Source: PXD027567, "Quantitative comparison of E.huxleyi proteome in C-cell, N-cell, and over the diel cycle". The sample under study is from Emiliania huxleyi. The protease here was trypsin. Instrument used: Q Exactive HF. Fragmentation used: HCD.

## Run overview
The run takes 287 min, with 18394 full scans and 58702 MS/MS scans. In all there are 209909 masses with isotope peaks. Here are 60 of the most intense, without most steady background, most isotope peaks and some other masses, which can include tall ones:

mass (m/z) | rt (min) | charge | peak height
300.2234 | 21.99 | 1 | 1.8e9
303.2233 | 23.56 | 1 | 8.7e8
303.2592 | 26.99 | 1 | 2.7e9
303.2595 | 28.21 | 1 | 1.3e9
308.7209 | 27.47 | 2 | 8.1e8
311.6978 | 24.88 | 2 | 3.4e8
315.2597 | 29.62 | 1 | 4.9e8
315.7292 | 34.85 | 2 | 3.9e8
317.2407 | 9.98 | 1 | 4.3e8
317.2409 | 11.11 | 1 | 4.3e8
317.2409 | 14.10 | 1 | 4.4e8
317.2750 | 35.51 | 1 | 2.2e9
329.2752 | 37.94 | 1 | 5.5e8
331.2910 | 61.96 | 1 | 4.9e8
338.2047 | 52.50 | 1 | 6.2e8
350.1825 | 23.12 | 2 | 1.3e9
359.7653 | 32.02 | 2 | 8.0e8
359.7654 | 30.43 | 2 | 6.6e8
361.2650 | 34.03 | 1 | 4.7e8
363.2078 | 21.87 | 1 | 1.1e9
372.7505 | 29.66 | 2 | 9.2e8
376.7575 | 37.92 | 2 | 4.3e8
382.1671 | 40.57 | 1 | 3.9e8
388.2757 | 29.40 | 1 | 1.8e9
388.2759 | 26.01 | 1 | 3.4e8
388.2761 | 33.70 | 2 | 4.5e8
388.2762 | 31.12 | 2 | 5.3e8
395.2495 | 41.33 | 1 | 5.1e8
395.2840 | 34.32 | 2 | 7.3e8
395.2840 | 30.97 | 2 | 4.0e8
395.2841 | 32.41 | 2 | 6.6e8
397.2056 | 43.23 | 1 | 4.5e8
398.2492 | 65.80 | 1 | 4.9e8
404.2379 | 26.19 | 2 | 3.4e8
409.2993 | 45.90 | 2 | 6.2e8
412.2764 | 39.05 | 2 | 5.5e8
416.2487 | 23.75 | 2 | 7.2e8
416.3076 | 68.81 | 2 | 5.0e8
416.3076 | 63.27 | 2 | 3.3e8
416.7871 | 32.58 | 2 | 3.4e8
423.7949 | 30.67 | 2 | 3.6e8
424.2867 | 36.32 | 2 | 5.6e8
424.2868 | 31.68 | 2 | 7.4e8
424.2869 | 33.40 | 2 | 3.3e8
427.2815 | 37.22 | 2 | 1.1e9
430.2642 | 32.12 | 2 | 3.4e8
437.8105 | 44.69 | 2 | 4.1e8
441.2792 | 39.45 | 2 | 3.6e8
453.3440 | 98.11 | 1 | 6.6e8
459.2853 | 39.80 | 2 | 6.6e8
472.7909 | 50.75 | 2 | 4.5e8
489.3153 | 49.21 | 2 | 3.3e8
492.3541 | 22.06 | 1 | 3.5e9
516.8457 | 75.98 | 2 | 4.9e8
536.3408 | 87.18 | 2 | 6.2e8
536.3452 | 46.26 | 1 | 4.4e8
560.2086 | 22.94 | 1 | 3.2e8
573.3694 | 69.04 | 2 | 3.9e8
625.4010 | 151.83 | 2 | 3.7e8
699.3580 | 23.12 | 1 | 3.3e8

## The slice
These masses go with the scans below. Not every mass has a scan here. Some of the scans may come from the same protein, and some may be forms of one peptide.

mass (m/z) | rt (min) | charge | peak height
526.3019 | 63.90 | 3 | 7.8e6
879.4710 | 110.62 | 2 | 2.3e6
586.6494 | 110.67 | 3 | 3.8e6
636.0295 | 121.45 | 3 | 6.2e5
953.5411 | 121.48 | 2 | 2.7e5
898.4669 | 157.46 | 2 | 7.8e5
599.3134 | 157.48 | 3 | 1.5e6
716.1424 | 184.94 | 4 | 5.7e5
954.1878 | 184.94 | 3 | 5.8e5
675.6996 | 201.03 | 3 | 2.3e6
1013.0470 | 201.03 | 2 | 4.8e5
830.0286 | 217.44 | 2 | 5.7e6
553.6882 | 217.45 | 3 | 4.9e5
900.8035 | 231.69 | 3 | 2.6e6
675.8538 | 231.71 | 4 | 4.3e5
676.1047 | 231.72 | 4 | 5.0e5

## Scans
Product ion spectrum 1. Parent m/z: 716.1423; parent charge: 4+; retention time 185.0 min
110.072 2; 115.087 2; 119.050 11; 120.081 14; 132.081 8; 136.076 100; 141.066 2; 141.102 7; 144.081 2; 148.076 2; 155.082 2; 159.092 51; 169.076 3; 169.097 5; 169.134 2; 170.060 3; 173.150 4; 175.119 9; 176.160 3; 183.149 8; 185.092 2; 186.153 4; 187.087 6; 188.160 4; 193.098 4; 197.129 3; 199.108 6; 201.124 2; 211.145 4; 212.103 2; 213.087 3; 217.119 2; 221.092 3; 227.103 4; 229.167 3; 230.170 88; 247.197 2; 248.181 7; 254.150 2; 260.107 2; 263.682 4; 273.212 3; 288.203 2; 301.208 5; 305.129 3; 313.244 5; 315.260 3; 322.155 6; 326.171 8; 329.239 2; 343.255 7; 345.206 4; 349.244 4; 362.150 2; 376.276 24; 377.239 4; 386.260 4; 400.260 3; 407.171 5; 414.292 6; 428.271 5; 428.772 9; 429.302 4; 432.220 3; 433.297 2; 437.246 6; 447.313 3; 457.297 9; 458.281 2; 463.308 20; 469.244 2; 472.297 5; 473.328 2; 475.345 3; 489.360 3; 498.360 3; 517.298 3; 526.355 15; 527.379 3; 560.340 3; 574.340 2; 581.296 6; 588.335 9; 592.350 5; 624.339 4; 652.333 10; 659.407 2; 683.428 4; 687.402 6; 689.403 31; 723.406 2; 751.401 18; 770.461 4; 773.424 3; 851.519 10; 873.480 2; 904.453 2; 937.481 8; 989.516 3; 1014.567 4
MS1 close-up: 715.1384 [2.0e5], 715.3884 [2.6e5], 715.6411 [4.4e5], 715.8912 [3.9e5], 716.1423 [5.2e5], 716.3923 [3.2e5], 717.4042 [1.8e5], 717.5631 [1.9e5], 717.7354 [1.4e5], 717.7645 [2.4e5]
Identified fragments: 376.28 is y1 +K(tmt), 463.31 is y2 +S, 592.35 is y3 +E, 689.40 is y4 +P, 345.21 is y4++, 1014.57 is y7 +PLD, 770.46 is y10++ +PAK(tmt), 377.24 is b1 +(tmt)-F, 581.30 is b3 +M(ox)G, 652.33 is b4 +A, 751.40 is b5 +V, 937.48 is b6 +W, 574.34 is y3-H2O, 517.30 is b3-CH4SO, 588.34 is b4-CH4SO, 687.40 is b5-CH4SO, 873.48 is b6-CH4SO, 349.24 is a1, 624.34 is a4, 723.41 is a5, 141.10 is int(PA-CO), 169.10 is int(PA), 183.15 is int(PL-CO), 185.09 is int(DP-CO), 193.10 is int(YG-CO), 199.11 is int(PE-CO), 211.15 is int(PL), 213.09 is int(DP), 221.09 is int(YG), 227.10 is int(PE), 326.17 is int(PLD), 407.17 is int(WYG), 429.30 is int(AK(tmt)), 526.36 is int(PAK(tmt)), 683.43 is int(K(tmt)PLD), 851.52 is int(PAK(tmt)PLD), 120.08 is Imm-F, 136.08 is Imm-Y, 159.09 is Imm-W, 230.17 is whole tag
Interpretation: (tmt)-FM(ox)GAVWYGYPAK(tmt)PLDPESK(tmt) as its M+2 isotope
Probability correct: 99%
From: Nitroreductase domain-containing protein (EMIHUDRAFT_352067, R1DF81)

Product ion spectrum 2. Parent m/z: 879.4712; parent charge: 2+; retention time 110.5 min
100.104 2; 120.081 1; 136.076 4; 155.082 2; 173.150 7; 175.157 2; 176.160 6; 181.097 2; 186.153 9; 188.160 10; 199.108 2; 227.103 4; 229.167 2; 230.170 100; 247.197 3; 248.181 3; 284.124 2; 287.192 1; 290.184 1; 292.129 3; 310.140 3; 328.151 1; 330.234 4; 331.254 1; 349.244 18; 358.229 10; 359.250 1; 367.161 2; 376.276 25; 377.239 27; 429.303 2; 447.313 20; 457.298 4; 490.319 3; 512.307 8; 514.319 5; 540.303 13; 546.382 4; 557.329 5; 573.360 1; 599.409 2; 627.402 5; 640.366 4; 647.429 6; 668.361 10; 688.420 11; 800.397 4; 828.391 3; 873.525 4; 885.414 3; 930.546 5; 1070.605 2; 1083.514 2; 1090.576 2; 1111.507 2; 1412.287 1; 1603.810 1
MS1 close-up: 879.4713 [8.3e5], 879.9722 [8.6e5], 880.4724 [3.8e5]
Identified fragments: 376.28 is y1 +K(tmt), 447.31 is y2 +A, 546.38 is y3 +V, 647.43 is y4 +T, 873.53 is y6 +PE, 930.55 is y7 +G, 1090.58 is y8 +C(cam), 377.24 is b1 +(tmt)-F, 540.30 is b2 +Y, 668.36 is b3 +Q, 828.39 is b4 +C(cam), 885.41 is b5 +G, 1111.51 is b7 +PE, 359.25 is y1-NH3, 429.30 is y2-H2O, 349.24 is a1, 512.31 is a2, 640.37 is a3, 800.40 is a4, 1083.51 is a7, 155.08 is int(GP), 199.11 is int(PE-CO), 227.10 is int(PE), 284.12 is int(GPE), 292.13 is int(YQ), 310.14 is int(PET-H2O), 328.15 is int(PET), 120.08 is Imm-F, 136.08 is Imm-Y, 230.17 is whole tag
Interpretation: (tmt)-FYQC(cam)GPETVAK(tmt)
Probability correct: 99%
From: Nitroreductase domain-containing protein (EMIHUDRAFT_352067, R1DF81)

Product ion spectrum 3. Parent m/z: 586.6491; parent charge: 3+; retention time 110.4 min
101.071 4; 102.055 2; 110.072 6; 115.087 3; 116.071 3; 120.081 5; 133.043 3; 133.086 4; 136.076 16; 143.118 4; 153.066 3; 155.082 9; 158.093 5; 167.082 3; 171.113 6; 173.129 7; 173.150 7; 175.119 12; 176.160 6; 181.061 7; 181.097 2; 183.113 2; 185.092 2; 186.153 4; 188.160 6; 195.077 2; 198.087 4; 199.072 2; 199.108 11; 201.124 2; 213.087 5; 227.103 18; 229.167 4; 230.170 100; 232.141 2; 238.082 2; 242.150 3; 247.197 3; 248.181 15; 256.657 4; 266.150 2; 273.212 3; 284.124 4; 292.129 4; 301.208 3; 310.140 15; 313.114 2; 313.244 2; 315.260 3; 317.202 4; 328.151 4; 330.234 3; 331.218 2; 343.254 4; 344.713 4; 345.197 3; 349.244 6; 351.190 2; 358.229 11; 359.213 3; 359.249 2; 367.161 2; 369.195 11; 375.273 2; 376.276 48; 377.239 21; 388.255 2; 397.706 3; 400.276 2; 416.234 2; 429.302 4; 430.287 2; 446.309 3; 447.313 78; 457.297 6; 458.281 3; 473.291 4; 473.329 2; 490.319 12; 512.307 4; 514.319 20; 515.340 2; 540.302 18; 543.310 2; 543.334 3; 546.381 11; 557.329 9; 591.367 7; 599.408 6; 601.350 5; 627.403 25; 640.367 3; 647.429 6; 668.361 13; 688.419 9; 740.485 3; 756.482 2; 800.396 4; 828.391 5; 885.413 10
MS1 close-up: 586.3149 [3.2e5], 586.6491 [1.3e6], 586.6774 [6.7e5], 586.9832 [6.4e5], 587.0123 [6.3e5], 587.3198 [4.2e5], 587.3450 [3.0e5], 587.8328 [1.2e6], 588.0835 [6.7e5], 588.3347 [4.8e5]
The same neutral mass as scan 2, at another charge and at about the same time. The peaks in common include that scan's b2, b3, b4, b5, y1, y2, y3 and y4.
Identified fragments: 376.28 is y1 +K(tmt), 447.31 is y2 +A, 546.38 is y3 +V, 647.43 is y4 +T, 377.24 is b1 +(tmt)-F, 540.30 is b2 +Y, 668.36 is b3 +Q, 828.39 is b4 +C(cam), 885.41 is b5 +G, 359.25 is y1-NH3, 429.30 is y2-H2O, 430.29 is y2-NH3, 349.24 is a1, 512.31 is a2, 640.37 is a3, 800.40 is a4, 284.12 is int(GPE), 310.14 is int(PET-H2O), 328.15 is int(PET), 101.07 is Imm-Q, 102.06 is Imm-E, 120.08 is Imm-F, 133.04 is Imm-C(cam), 136.08 is Imm-Y, 230.17 is whole tag
Interpretation: (tmt)-FYQC(cam)GPETVAK(tmt)
Probability correct: 99%
From: Nitroreductase domain-containing protein (EMIHUDRAFT_352067, R1DF81)

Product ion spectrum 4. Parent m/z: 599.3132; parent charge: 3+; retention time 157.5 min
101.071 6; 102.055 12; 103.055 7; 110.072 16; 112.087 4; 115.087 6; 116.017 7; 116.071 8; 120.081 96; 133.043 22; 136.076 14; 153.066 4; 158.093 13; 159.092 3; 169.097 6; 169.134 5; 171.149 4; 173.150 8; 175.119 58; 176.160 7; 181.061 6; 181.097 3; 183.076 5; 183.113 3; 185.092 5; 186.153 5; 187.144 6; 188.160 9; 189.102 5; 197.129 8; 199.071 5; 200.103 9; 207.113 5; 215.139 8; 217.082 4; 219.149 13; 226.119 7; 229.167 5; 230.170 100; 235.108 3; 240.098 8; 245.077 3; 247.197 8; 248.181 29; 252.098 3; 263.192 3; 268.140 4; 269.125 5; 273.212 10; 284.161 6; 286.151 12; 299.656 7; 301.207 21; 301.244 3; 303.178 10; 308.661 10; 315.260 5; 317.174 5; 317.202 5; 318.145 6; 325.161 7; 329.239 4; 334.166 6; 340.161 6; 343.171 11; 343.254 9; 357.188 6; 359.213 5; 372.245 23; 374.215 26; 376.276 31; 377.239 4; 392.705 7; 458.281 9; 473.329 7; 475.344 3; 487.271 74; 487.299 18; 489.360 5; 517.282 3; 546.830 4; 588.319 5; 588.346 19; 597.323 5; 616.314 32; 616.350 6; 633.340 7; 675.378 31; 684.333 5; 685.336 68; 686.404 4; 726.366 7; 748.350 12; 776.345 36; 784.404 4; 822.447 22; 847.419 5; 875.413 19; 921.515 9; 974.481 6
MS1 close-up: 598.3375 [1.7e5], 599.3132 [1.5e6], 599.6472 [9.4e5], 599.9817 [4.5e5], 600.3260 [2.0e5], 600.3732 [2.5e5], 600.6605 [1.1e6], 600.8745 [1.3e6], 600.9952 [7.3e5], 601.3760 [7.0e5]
Identified fragments: 175.12 is y1 +R, 303.18 is y2 +Q, 374.22 is y3 +A, 487.30 is y4 +L, 588.35 is y5 +T, 675.38 is y6 +S, 822.45 is y7 +F, 921.52 is y8 +V, 301.21 is b1 +(tmt)-A, 372.25 is b2 +A, 487.27 is b3 +D, 616.31 is b4 +E, 776.35 is b5 +C(cam), 875.41 is b6 +V, 974.48 is b7 +V, 158.09 is y1-NH3, 286.15 is y2-NH3, 357.19 is y3-NH3, 273.21 is a1, 588.32 is a4, 748.35 is a5, 847.42 is a6, 187.14 is int(TL-CO), 197.13 is int(TL-H2O), 200.10 is int(AQ), 207.11 is int(FS-CO), 215.14 is int(TL), 217.08 is int(DE-CO), 235.11 is int(FS), 245.08 is int(DE), 101.07 is Imm-Q, 102.06 is Imm-E, 112.09 is Imm-R-NH3, 120.08 is Imm-F, 133.04 is Imm-C(cam), 230.17 is whole tag
Interpretation: (tmt)-AADEC(cam)VVFSTLAQR
Probability correct: 99%
From: Nitroreductase domain-containing protein (EMIHUDRAFT_352067, R1DF81)

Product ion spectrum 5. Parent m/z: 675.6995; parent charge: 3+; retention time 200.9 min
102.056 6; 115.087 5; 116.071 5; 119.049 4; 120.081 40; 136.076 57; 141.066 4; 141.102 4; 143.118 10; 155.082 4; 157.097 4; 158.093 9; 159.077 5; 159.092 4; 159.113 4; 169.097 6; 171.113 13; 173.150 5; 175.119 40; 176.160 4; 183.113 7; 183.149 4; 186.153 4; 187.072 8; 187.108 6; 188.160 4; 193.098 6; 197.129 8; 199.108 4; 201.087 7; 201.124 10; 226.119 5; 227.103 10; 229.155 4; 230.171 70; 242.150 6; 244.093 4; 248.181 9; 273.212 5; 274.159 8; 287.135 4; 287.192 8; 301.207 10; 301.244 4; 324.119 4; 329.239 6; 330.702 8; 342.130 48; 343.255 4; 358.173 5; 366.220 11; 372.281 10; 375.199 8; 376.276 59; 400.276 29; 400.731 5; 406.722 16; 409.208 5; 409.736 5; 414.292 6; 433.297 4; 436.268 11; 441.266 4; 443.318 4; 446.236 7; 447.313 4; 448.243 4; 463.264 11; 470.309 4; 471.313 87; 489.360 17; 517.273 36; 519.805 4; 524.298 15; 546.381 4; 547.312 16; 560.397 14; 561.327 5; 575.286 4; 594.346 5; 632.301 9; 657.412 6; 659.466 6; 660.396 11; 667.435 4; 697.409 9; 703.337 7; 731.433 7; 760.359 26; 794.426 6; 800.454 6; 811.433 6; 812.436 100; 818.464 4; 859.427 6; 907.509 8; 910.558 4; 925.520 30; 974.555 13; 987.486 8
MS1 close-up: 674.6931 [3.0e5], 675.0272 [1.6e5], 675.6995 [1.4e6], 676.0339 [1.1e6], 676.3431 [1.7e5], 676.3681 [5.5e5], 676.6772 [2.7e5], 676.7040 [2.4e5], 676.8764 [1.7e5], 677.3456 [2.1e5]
Identified fragments: 175.12 is y1 +R, 375.20 is y3 +AE, 446.24 is y4 +A, 517.27 is y5 +A, 632.30 is y6 +D, 703.34 is y7 +A, 760.36 is y8 +G, 859.43 is y9 +V, 987.49 is y11 +GA, 287.19 is b1 +(tmt)-G, 400.28 is b2 +I, 471.31 is b3 +A, 697.41 is b5 +PE, 812.44 is b6 +D, 925.52 is b7 +I, 158.09 is y1-NH3, 287.14 is y2-NH3, 358.17 is y3-NH3, 794.43 is b6-H2O, 907.51 is b7-H2O, 372.28 is a2, 443.32 is a3, 242.15 is int(LGA), 244.09 is int(GAD), 324.12 is int(PED-H2O), 342.13 is int(PED), 102.06 is Imm-E, 230.17 is whole tag
Interpretation: (tmt)-GIAPEDILGAVGADAAAER
Probability correct: 99%
From: Nitroreductase domain-containing protein (EMIHUDRAFT_352067, R1DF81)

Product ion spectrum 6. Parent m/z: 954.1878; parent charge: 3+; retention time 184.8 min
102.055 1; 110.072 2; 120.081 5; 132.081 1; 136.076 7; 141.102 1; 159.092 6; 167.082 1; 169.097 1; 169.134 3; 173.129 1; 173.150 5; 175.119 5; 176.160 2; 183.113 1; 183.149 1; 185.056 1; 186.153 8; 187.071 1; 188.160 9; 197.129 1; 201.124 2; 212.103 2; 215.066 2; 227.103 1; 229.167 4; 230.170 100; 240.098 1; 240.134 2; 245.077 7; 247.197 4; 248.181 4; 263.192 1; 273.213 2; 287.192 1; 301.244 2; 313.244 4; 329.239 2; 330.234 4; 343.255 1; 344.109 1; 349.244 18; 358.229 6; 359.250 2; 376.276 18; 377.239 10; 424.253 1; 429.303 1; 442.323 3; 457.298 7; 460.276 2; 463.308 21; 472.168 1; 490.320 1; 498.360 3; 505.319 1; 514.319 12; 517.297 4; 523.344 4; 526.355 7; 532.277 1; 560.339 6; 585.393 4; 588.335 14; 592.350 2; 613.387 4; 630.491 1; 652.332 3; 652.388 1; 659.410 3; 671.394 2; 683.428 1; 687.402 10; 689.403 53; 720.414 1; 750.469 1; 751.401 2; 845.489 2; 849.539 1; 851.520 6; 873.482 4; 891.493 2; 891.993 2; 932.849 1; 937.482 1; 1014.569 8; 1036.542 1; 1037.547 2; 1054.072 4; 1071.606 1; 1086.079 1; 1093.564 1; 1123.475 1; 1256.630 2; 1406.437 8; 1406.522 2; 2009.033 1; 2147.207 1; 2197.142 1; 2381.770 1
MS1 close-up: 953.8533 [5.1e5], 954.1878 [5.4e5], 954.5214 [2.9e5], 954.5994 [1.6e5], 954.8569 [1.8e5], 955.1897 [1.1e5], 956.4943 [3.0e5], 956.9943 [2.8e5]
Identified fragments: 376.28 is y1 +K(tmt), 463.31 is y2 +S, 592.35 is y3 +E, 689.40 is y4 +P, 1014.57 is y7 +PLD, 377.24 is b1 +(tmt)-F, 652.33 is b4 +M(ox)GA, 751.40 is b5 +V, 937.48 is b6 +W, 1086.08 is b15++, 359.25 is y1-NH3, 671.39 is y4-H2O, 460.28 is b2-CH4SO, 517.30 is b3-CH4SO, 588.34 is b4-CH4SO, 687.40 is b5-CH4SO, 873.48 is b6-CH4SO, 1036.54 is b7-CH4SO, 1093.56 is b8-CH4SO, 1256.63 is b9-CH4SO, 349.24 is a1, 526.36 is int(PAK(tmt)), 683.43 is int(K(tmt)PLD), 851.52 is int(PAK(tmt)PLD), 102.06 is Imm-E, 120.08 is Imm-F, 136.08 is Imm-Y, 159.09 is Imm-W, 230.17 is whole tag, 1037.55 is b7-CH4SO 13C
Interpretation: (tmt)-FM(ox)GAVWYGYPAK(tmt)PLDPESK(tmt) as its M+1 isotope
Probability correct: 99%
From: Nitroreductase domain-containing protein (EMIHUDRAFT_352067, R1DF81)

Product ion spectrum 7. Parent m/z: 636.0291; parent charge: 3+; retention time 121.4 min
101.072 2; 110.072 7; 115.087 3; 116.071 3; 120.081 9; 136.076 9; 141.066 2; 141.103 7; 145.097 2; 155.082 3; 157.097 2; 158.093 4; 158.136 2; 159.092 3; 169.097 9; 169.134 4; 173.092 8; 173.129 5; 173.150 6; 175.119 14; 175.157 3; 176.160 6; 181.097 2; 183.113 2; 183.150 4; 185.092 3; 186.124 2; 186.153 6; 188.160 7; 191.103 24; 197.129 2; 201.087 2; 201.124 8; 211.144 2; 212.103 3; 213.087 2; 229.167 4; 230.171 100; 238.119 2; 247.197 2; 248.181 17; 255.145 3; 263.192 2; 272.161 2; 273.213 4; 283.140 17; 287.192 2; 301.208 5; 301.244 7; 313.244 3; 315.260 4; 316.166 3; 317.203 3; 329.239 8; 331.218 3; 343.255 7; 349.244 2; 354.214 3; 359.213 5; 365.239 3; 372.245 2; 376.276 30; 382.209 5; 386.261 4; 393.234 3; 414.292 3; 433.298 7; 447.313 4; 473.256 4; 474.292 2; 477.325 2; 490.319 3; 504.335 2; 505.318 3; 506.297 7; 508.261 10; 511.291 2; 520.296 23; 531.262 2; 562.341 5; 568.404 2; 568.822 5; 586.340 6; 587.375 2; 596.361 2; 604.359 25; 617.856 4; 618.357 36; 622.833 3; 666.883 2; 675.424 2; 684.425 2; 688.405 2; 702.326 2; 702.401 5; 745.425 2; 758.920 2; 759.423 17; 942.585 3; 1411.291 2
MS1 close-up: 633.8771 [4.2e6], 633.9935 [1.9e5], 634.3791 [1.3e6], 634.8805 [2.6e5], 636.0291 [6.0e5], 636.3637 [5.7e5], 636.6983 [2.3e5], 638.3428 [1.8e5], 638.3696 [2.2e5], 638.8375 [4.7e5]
Identified fragments: 191.10 is y2 +TA, 393.23 is b1 +(tmt)-Y, 508.26 is b2 +D, 520.30 is b5++ +SSK(tmt), 568.82 is b6++ +P, 618.36 is b7++ +V, 666.88 is b8++ +P, 702.40 is b9++ +A, 759.42 is b10++ +N, 173.09 is y2-H2O, 272.16 is y3-H2O, 511.29 is b5-H2O++, 365.24 is a1, 283.14 is int(PAN), 382.21 is int(VPAN), 136.08 is Imm-Y, 230.17 is whole tag
Interpretation: (tmt)-YDSSK(tmt)PVPANVVTA
Probability correct: 99%
From: Nitroreductase domain-containing protein (EMIHUDRAFT_352067, R1DF81)

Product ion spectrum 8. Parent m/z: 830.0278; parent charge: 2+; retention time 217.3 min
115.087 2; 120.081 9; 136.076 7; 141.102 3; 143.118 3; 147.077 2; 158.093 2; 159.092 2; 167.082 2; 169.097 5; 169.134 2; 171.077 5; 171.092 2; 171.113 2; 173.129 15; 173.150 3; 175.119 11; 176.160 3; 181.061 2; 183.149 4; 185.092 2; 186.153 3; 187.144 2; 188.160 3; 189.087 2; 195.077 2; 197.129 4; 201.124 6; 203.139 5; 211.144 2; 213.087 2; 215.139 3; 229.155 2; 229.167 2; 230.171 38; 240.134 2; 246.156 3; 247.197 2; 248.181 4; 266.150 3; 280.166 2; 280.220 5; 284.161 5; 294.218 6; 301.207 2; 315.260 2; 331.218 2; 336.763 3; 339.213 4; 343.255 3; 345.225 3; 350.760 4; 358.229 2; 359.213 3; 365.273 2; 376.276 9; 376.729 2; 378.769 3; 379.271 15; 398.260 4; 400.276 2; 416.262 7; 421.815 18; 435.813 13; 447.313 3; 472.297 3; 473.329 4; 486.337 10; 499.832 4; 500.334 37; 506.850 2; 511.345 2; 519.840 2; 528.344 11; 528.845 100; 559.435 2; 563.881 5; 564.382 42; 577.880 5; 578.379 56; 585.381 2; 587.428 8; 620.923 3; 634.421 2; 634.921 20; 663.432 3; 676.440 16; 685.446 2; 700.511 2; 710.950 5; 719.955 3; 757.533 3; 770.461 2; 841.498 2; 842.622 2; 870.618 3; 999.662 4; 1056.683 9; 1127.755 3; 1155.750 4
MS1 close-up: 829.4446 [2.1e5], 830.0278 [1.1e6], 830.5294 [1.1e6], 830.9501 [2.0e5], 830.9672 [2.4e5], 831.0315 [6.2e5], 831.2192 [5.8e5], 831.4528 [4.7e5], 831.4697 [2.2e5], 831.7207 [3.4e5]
Identified fragments: 203.14 is y2 +LA, 587.43 is b1 +(tmt)-K(tmt), 700.51 is b2 +L, 757.53 is b3 +G, 870.62 is b4 +L, 999.66 is b5 +E, 1056.68 is b6 +G, 528.85 is b6++, 1155.75 is b7 +V, 578.38 is b7++, 634.92 is b8++ +L, 685.45 is b9++ +T, 519.84 is b6-H2O++, 676.44 is b9-H2O++, 719.96 is b10-H2O++, 559.44 is a1, 842.62 is a4, 1127.76 is a7, 230.17 is whole tag
Interpretation: (tmt)-K(tmt)LGLEGVLTSLA
Probability correct: 98%
From: Nitroreductase domain-containing protein (EMIHUDRAFT_352067, R1DF81)

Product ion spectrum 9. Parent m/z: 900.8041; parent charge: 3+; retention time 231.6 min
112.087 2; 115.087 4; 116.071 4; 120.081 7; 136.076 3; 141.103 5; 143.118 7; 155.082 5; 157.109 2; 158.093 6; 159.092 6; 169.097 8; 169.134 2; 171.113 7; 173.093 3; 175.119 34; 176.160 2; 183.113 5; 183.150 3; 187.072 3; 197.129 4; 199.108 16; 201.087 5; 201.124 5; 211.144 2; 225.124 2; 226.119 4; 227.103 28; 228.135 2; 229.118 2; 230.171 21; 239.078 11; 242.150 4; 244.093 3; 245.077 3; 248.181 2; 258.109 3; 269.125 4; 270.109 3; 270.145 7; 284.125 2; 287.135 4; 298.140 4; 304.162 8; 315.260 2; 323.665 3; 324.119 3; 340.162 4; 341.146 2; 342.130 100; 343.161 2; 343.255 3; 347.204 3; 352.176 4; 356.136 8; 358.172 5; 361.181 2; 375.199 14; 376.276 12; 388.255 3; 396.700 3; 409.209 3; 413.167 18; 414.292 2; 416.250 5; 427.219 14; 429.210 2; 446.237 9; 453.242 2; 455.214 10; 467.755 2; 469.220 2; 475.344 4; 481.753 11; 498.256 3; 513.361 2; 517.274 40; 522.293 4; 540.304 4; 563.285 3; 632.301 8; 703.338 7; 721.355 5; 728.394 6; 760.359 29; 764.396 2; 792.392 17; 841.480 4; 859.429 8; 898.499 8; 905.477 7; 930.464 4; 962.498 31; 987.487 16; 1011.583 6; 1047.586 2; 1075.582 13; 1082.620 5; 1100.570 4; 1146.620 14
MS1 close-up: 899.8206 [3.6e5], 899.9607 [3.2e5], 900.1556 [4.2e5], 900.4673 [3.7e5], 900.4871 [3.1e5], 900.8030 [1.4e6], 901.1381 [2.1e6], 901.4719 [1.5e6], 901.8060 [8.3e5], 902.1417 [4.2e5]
Compared with scan 5, this peptide measures about 675.31 Da heavier. The peaks in common include scan 5's y3, y4, y5, y6, y7, y8, y9 and y11. Shifted by that mass: that scan's b1 to 962.50 (b7 here), b2 to 1075.58 (b8 here), b3 to 1146.62 (b9 here).
Identified fragments: 175.12 is y1 +R, 304.16 is y2 +E, 375.20 is y3 +A, 446.24 is y4 +A, 517.27 is y5 +A, 632.30 is y6 +D, 703.34 is y7 +A, 352.18 is y7++, 760.36 is y8 +G, 859.43 is y9 +V, 930.46 is y10 +A, 987.49 is y11 +G, 1100.57 is y12 +L, 416.25 is b1 +(tmt)-W, 563.29 is b2 +M(ox), 721.36 is b4 +TG, 792.39 is b5 +A, 905.48 is b6 +L, 962.50 is b7 +G, 1075.58 is b8 +I, 1146.62 is b9 +A, 157.11 is y1-H2O, 158.09 is y1-NH3, 287.14 is y2-NH3, 358.17 is y3-NH3, 429.21 is y4-NH3, 728.39 is b5-CH4SO, 841.48 is b6-CH4SO, 898.50 is b7-CH4SO, 1011.58 is b8-CH4SO, 1082.62 is b9-CH4SO, 388.26 is a1, 764.40 is a5, 1047.59 is a8, 228.14 is int(GAV), 242.15 is int(GAL), 244.09 is int(GAD), 258.11 is int(ADA), 298.14 is int(APE), 324.12 is int(PED-H2O), 342.13 is int(PED), 343.16 is int(VGAD), 413.17 is int(APED), 455.21 is int(PEDI), 112.09 is Imm-R-NH3, 159.09 is Imm-W, 230.17 is whole tag
Interpretation: (tmt)-WM(ox)TGALGIAPEDILGAVGADAAAER
Probability correct: 99%
From: Nitroreductase domain-containing protein (EMIHUDRAFT_352067, R1DF81)

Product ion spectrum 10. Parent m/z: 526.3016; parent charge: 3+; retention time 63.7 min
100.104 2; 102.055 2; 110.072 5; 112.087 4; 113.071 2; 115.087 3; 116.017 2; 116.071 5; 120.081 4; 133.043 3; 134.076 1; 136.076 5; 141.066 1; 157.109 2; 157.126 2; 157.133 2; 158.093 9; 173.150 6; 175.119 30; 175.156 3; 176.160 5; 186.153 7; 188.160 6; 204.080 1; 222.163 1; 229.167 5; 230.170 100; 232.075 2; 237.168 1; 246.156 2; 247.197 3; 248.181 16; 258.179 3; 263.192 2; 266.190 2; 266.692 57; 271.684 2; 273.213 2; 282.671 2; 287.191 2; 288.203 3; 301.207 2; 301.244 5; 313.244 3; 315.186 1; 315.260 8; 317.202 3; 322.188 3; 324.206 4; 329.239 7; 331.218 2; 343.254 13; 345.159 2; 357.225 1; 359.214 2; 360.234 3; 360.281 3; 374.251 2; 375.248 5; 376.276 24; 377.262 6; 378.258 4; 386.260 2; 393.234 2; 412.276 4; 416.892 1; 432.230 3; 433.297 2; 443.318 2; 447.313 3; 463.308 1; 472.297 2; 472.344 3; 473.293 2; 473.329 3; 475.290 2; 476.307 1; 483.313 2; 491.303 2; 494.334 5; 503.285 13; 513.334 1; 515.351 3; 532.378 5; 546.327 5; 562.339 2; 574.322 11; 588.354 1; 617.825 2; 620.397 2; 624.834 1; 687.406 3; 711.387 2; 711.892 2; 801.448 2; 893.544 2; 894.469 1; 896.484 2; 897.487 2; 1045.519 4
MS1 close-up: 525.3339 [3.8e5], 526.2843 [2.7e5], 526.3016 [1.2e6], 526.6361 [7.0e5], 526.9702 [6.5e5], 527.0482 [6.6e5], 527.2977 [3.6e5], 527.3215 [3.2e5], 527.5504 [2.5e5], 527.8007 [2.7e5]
Identified fragments: 175.12 is y1 +R, 532.38 is y2 +K(tmt), 266.69 is y2++, 324.21 is y3++ +D, 617.83 is y8++, 343.25 is b1 +(tmt)-L, 503.29 is b2 +C(cam), 574.32 is b3 +A, 687.41 is b4 +L, 801.45 is b5 +N, 1045.52 is b7 +ED, 157.11 is y1-H2O, 158.09 is y1-NH3, 515.35 is y2-NH3, 258.18 is y2-NH3++, 315.26 is a1, 475.29 is a2, 546.33 is a3, 345.16 is int(C(cam)AL), 102.06 is Imm-E, 112.09 is Imm-R-NH3, 133.04 is Imm-C(cam), 230.17 is whole tag
Interpretation: (tmt)-LC(cam)ALNEDK(tmt)R
Probability correct: 99%
From: Nitroreductase domain-containing protein (EMIHUDRAFT_352067, R1DF81)

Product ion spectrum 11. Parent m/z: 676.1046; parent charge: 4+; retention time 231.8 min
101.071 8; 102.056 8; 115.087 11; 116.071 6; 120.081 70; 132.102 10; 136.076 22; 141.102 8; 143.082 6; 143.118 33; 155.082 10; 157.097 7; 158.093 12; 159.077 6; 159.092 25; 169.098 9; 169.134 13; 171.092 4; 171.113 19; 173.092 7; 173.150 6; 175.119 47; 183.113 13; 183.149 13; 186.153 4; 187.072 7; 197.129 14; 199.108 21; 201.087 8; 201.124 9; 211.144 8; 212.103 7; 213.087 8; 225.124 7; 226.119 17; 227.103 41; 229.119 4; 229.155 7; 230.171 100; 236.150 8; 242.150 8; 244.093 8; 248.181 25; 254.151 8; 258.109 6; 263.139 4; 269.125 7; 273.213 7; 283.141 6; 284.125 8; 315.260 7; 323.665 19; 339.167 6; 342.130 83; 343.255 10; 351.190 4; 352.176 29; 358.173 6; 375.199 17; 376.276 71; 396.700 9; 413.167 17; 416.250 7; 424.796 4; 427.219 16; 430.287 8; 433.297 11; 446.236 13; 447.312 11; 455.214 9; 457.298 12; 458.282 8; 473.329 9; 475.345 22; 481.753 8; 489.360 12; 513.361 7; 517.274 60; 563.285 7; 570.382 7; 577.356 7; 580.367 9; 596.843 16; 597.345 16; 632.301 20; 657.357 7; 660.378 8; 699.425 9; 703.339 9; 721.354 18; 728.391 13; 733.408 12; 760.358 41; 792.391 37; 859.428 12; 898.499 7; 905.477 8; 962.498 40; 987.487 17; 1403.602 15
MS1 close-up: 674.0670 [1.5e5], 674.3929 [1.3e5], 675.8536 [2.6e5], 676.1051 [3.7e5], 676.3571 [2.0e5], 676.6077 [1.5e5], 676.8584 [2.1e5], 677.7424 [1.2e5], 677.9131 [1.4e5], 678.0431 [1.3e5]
Identified fragments: 175.12 is y1 +R, 375.20 is y3 +AE, 446.24 is y4 +A, 517.27 is y5 +A, 632.30 is y6 +D, 703.34 is y7 +A, 352.18 is y7++, 760.36 is y8 +G, 859.43 is y9 +V, 987.49 is y11 +GA, 416.25 is b1 +(tmt)-W, 563.29 is b2 +M(ox), 721.35 is b4 +TG, 792.39 is b5 +A, 905.48 is b6 +L, 962.50 is b7 +G, 158.09 is y1-NH3, 358.17 is y3-NH3, 657.36 is b4-CH4SO, 728.39 is b5-CH4SO, 898.50 is b7-CH4SO, 242.15 is int(GAL), 244.09 is int(GAD), 258.11 is int(ADA), 342.13 is int(PED), 413.17 is int(APED), 455.21 is int(PEDI), 102.06 is Imm-E, 159.09 is Imm-W, 230.17 is whole tag
Interpretation: (tmt)-WM(ox)TGALGIAPEDILGAVGADAAAER as its M+1 isotope
Probability correct: 99%
From: Nitroreductase domain-containing protein (EMIHUDRAFT_352067, R1DF81)

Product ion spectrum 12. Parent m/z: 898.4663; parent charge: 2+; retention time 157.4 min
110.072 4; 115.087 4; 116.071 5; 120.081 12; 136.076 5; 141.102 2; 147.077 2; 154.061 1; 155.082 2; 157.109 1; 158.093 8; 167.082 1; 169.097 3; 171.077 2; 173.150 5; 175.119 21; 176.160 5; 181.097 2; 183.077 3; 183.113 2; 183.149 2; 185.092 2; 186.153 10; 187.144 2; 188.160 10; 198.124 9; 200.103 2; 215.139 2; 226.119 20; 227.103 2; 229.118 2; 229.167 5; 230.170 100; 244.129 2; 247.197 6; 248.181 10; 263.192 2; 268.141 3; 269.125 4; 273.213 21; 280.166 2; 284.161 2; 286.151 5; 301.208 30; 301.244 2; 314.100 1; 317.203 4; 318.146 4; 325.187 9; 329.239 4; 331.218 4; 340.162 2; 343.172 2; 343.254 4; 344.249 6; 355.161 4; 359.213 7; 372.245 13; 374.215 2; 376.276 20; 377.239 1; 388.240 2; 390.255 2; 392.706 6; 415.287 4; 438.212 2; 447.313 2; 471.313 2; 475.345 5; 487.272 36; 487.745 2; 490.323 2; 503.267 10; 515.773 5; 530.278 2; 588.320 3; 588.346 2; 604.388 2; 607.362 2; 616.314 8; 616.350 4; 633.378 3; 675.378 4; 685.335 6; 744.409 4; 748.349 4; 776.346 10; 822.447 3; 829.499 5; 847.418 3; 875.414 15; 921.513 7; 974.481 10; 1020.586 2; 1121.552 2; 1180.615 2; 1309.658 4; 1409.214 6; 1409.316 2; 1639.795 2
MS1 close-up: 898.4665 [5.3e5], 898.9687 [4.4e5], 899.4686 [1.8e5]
Same neutral mass as scan 4, in a different charge state and at about the same time. Shared peaks include that scan's b6, b7, y1, y3, y5, y6, y7 and y8.
Identified fragments: 175.12 is y1 +R, 374.22 is y3 +AQ, 588.35 is y5 +TL, 675.38 is y6 +S, 822.45 is y7 +F, 921.51 is y8 +V, 1020.59 is y9 +V, 1180.62 is y10 +C(cam), 1309.66 is y11 +E, 301.21 is b1 +(tmt)-A, 372.25 is b2 +A, 487.27 is b3 +D, 616.31 is b4 +E, 776.35 is b5 +C(cam), 875.41 is b6 +V, 974.48 is b7 +V, 1121.55 is b8 +F, 157.11 is y1-H2O, 158.09 is y1-NH3, 286.15 is y2-NH3, 273.21 is a1, 344.25 is a2, 588.32 is a4, 748.35 is a5, 847.42 is a6, 120.08 is Imm-F, 230.17 is whole tag
Interpretation: (tmt)-AADEC(cam)VVFSTLAQR
Probability correct: 99%
From: Nitroreductase domain-containing protein (EMIHUDRAFT_352067, R1DF81)

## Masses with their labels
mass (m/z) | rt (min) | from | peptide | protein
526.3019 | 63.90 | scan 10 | (tmt)-LC(cam)ALNEDK(tmt)R | Nitroreductase domain-containing protein (R1DF81)
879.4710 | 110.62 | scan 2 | (tmt)-FYQC(cam)GPETVAK(tmt) | Nitroreductase domain-containing protein (R1DF81)
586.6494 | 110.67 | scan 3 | (tmt)-FYQC(cam)GPETVAK(tmt) | Nitroreductase domain-containing protein (R1DF81)
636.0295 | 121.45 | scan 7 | (tmt)-YDSSK(tmt)PVPANVVTA | Nitroreductase domain-containing protein (R1DF81)
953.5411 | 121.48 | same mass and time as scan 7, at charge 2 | (tmt)-YDSSK(tmt)PVPANVVTA | Nitroreductase domain-containing protein (R1DF81)
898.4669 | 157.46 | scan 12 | (tmt)-AADEC(cam)VVFSTLAQR | Nitroreductase domain-containing protein (R1DF81)
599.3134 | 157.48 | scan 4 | (tmt)-AADEC(cam)VVFSTLAQR | Nitroreductase domain-containing protein (R1DF81)
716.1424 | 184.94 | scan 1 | (tmt)-FM(ox)GAVWYGYPAK(tmt)PLDPESK(tmt) as its M+2 isotope | Nitroreductase domain-containing protein (R1DF81)
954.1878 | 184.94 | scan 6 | (tmt)-FM(ox)GAVWYGYPAK(tmt)PLDPESK(tmt) as its M+1 isotope | Nitroreductase domain-containing protein (R1DF81)
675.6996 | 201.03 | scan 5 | (tmt)-GIAPEDILGAVGADAAAER | Nitroreductase domain-containing protein (R1DF81)
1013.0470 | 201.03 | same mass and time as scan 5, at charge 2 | (tmt)-GIAPEDILGAVGADAAAER | Nitroreductase domain-containing protein (R1DF81)
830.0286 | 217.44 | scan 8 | (tmt)-K(tmt)LGLEGVLTSLA | Nitroreductase domain-containing protein (R1DF81)
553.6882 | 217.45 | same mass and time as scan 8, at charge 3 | (tmt)-K(tmt)LGLEGVLTSLA | Nitroreductase domain-containing protein (R1DF81)
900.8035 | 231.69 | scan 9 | (tmt)-WM(ox)TGALGIAPEDILGAVGADAAAER | Nitroreductase domain-containing protein (R1DF81)
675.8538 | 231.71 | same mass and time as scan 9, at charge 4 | (tmt)-WM(ox)TGALGIAPEDILGAVGADAAAER | Nitroreductase domain-containing protein (R1DF81)
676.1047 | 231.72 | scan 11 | (tmt)-WM(ox)TGALGIAPEDILGAVGADAAAER as its M+1 isotope | Nitroreductase domain-containing protein (R1DF81)

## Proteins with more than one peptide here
- Scans 1, 2, 3, 4, 5, 6, 7, 8, 9, 10, 11 and 12: 8 peptides of Nitroreductase domain-containing protein (EMIHUDRAFT_352067, R1DF81). These scans cover residues 34-47, 53-66, 85-104, 160-203 and 208-219 of its 219 residues.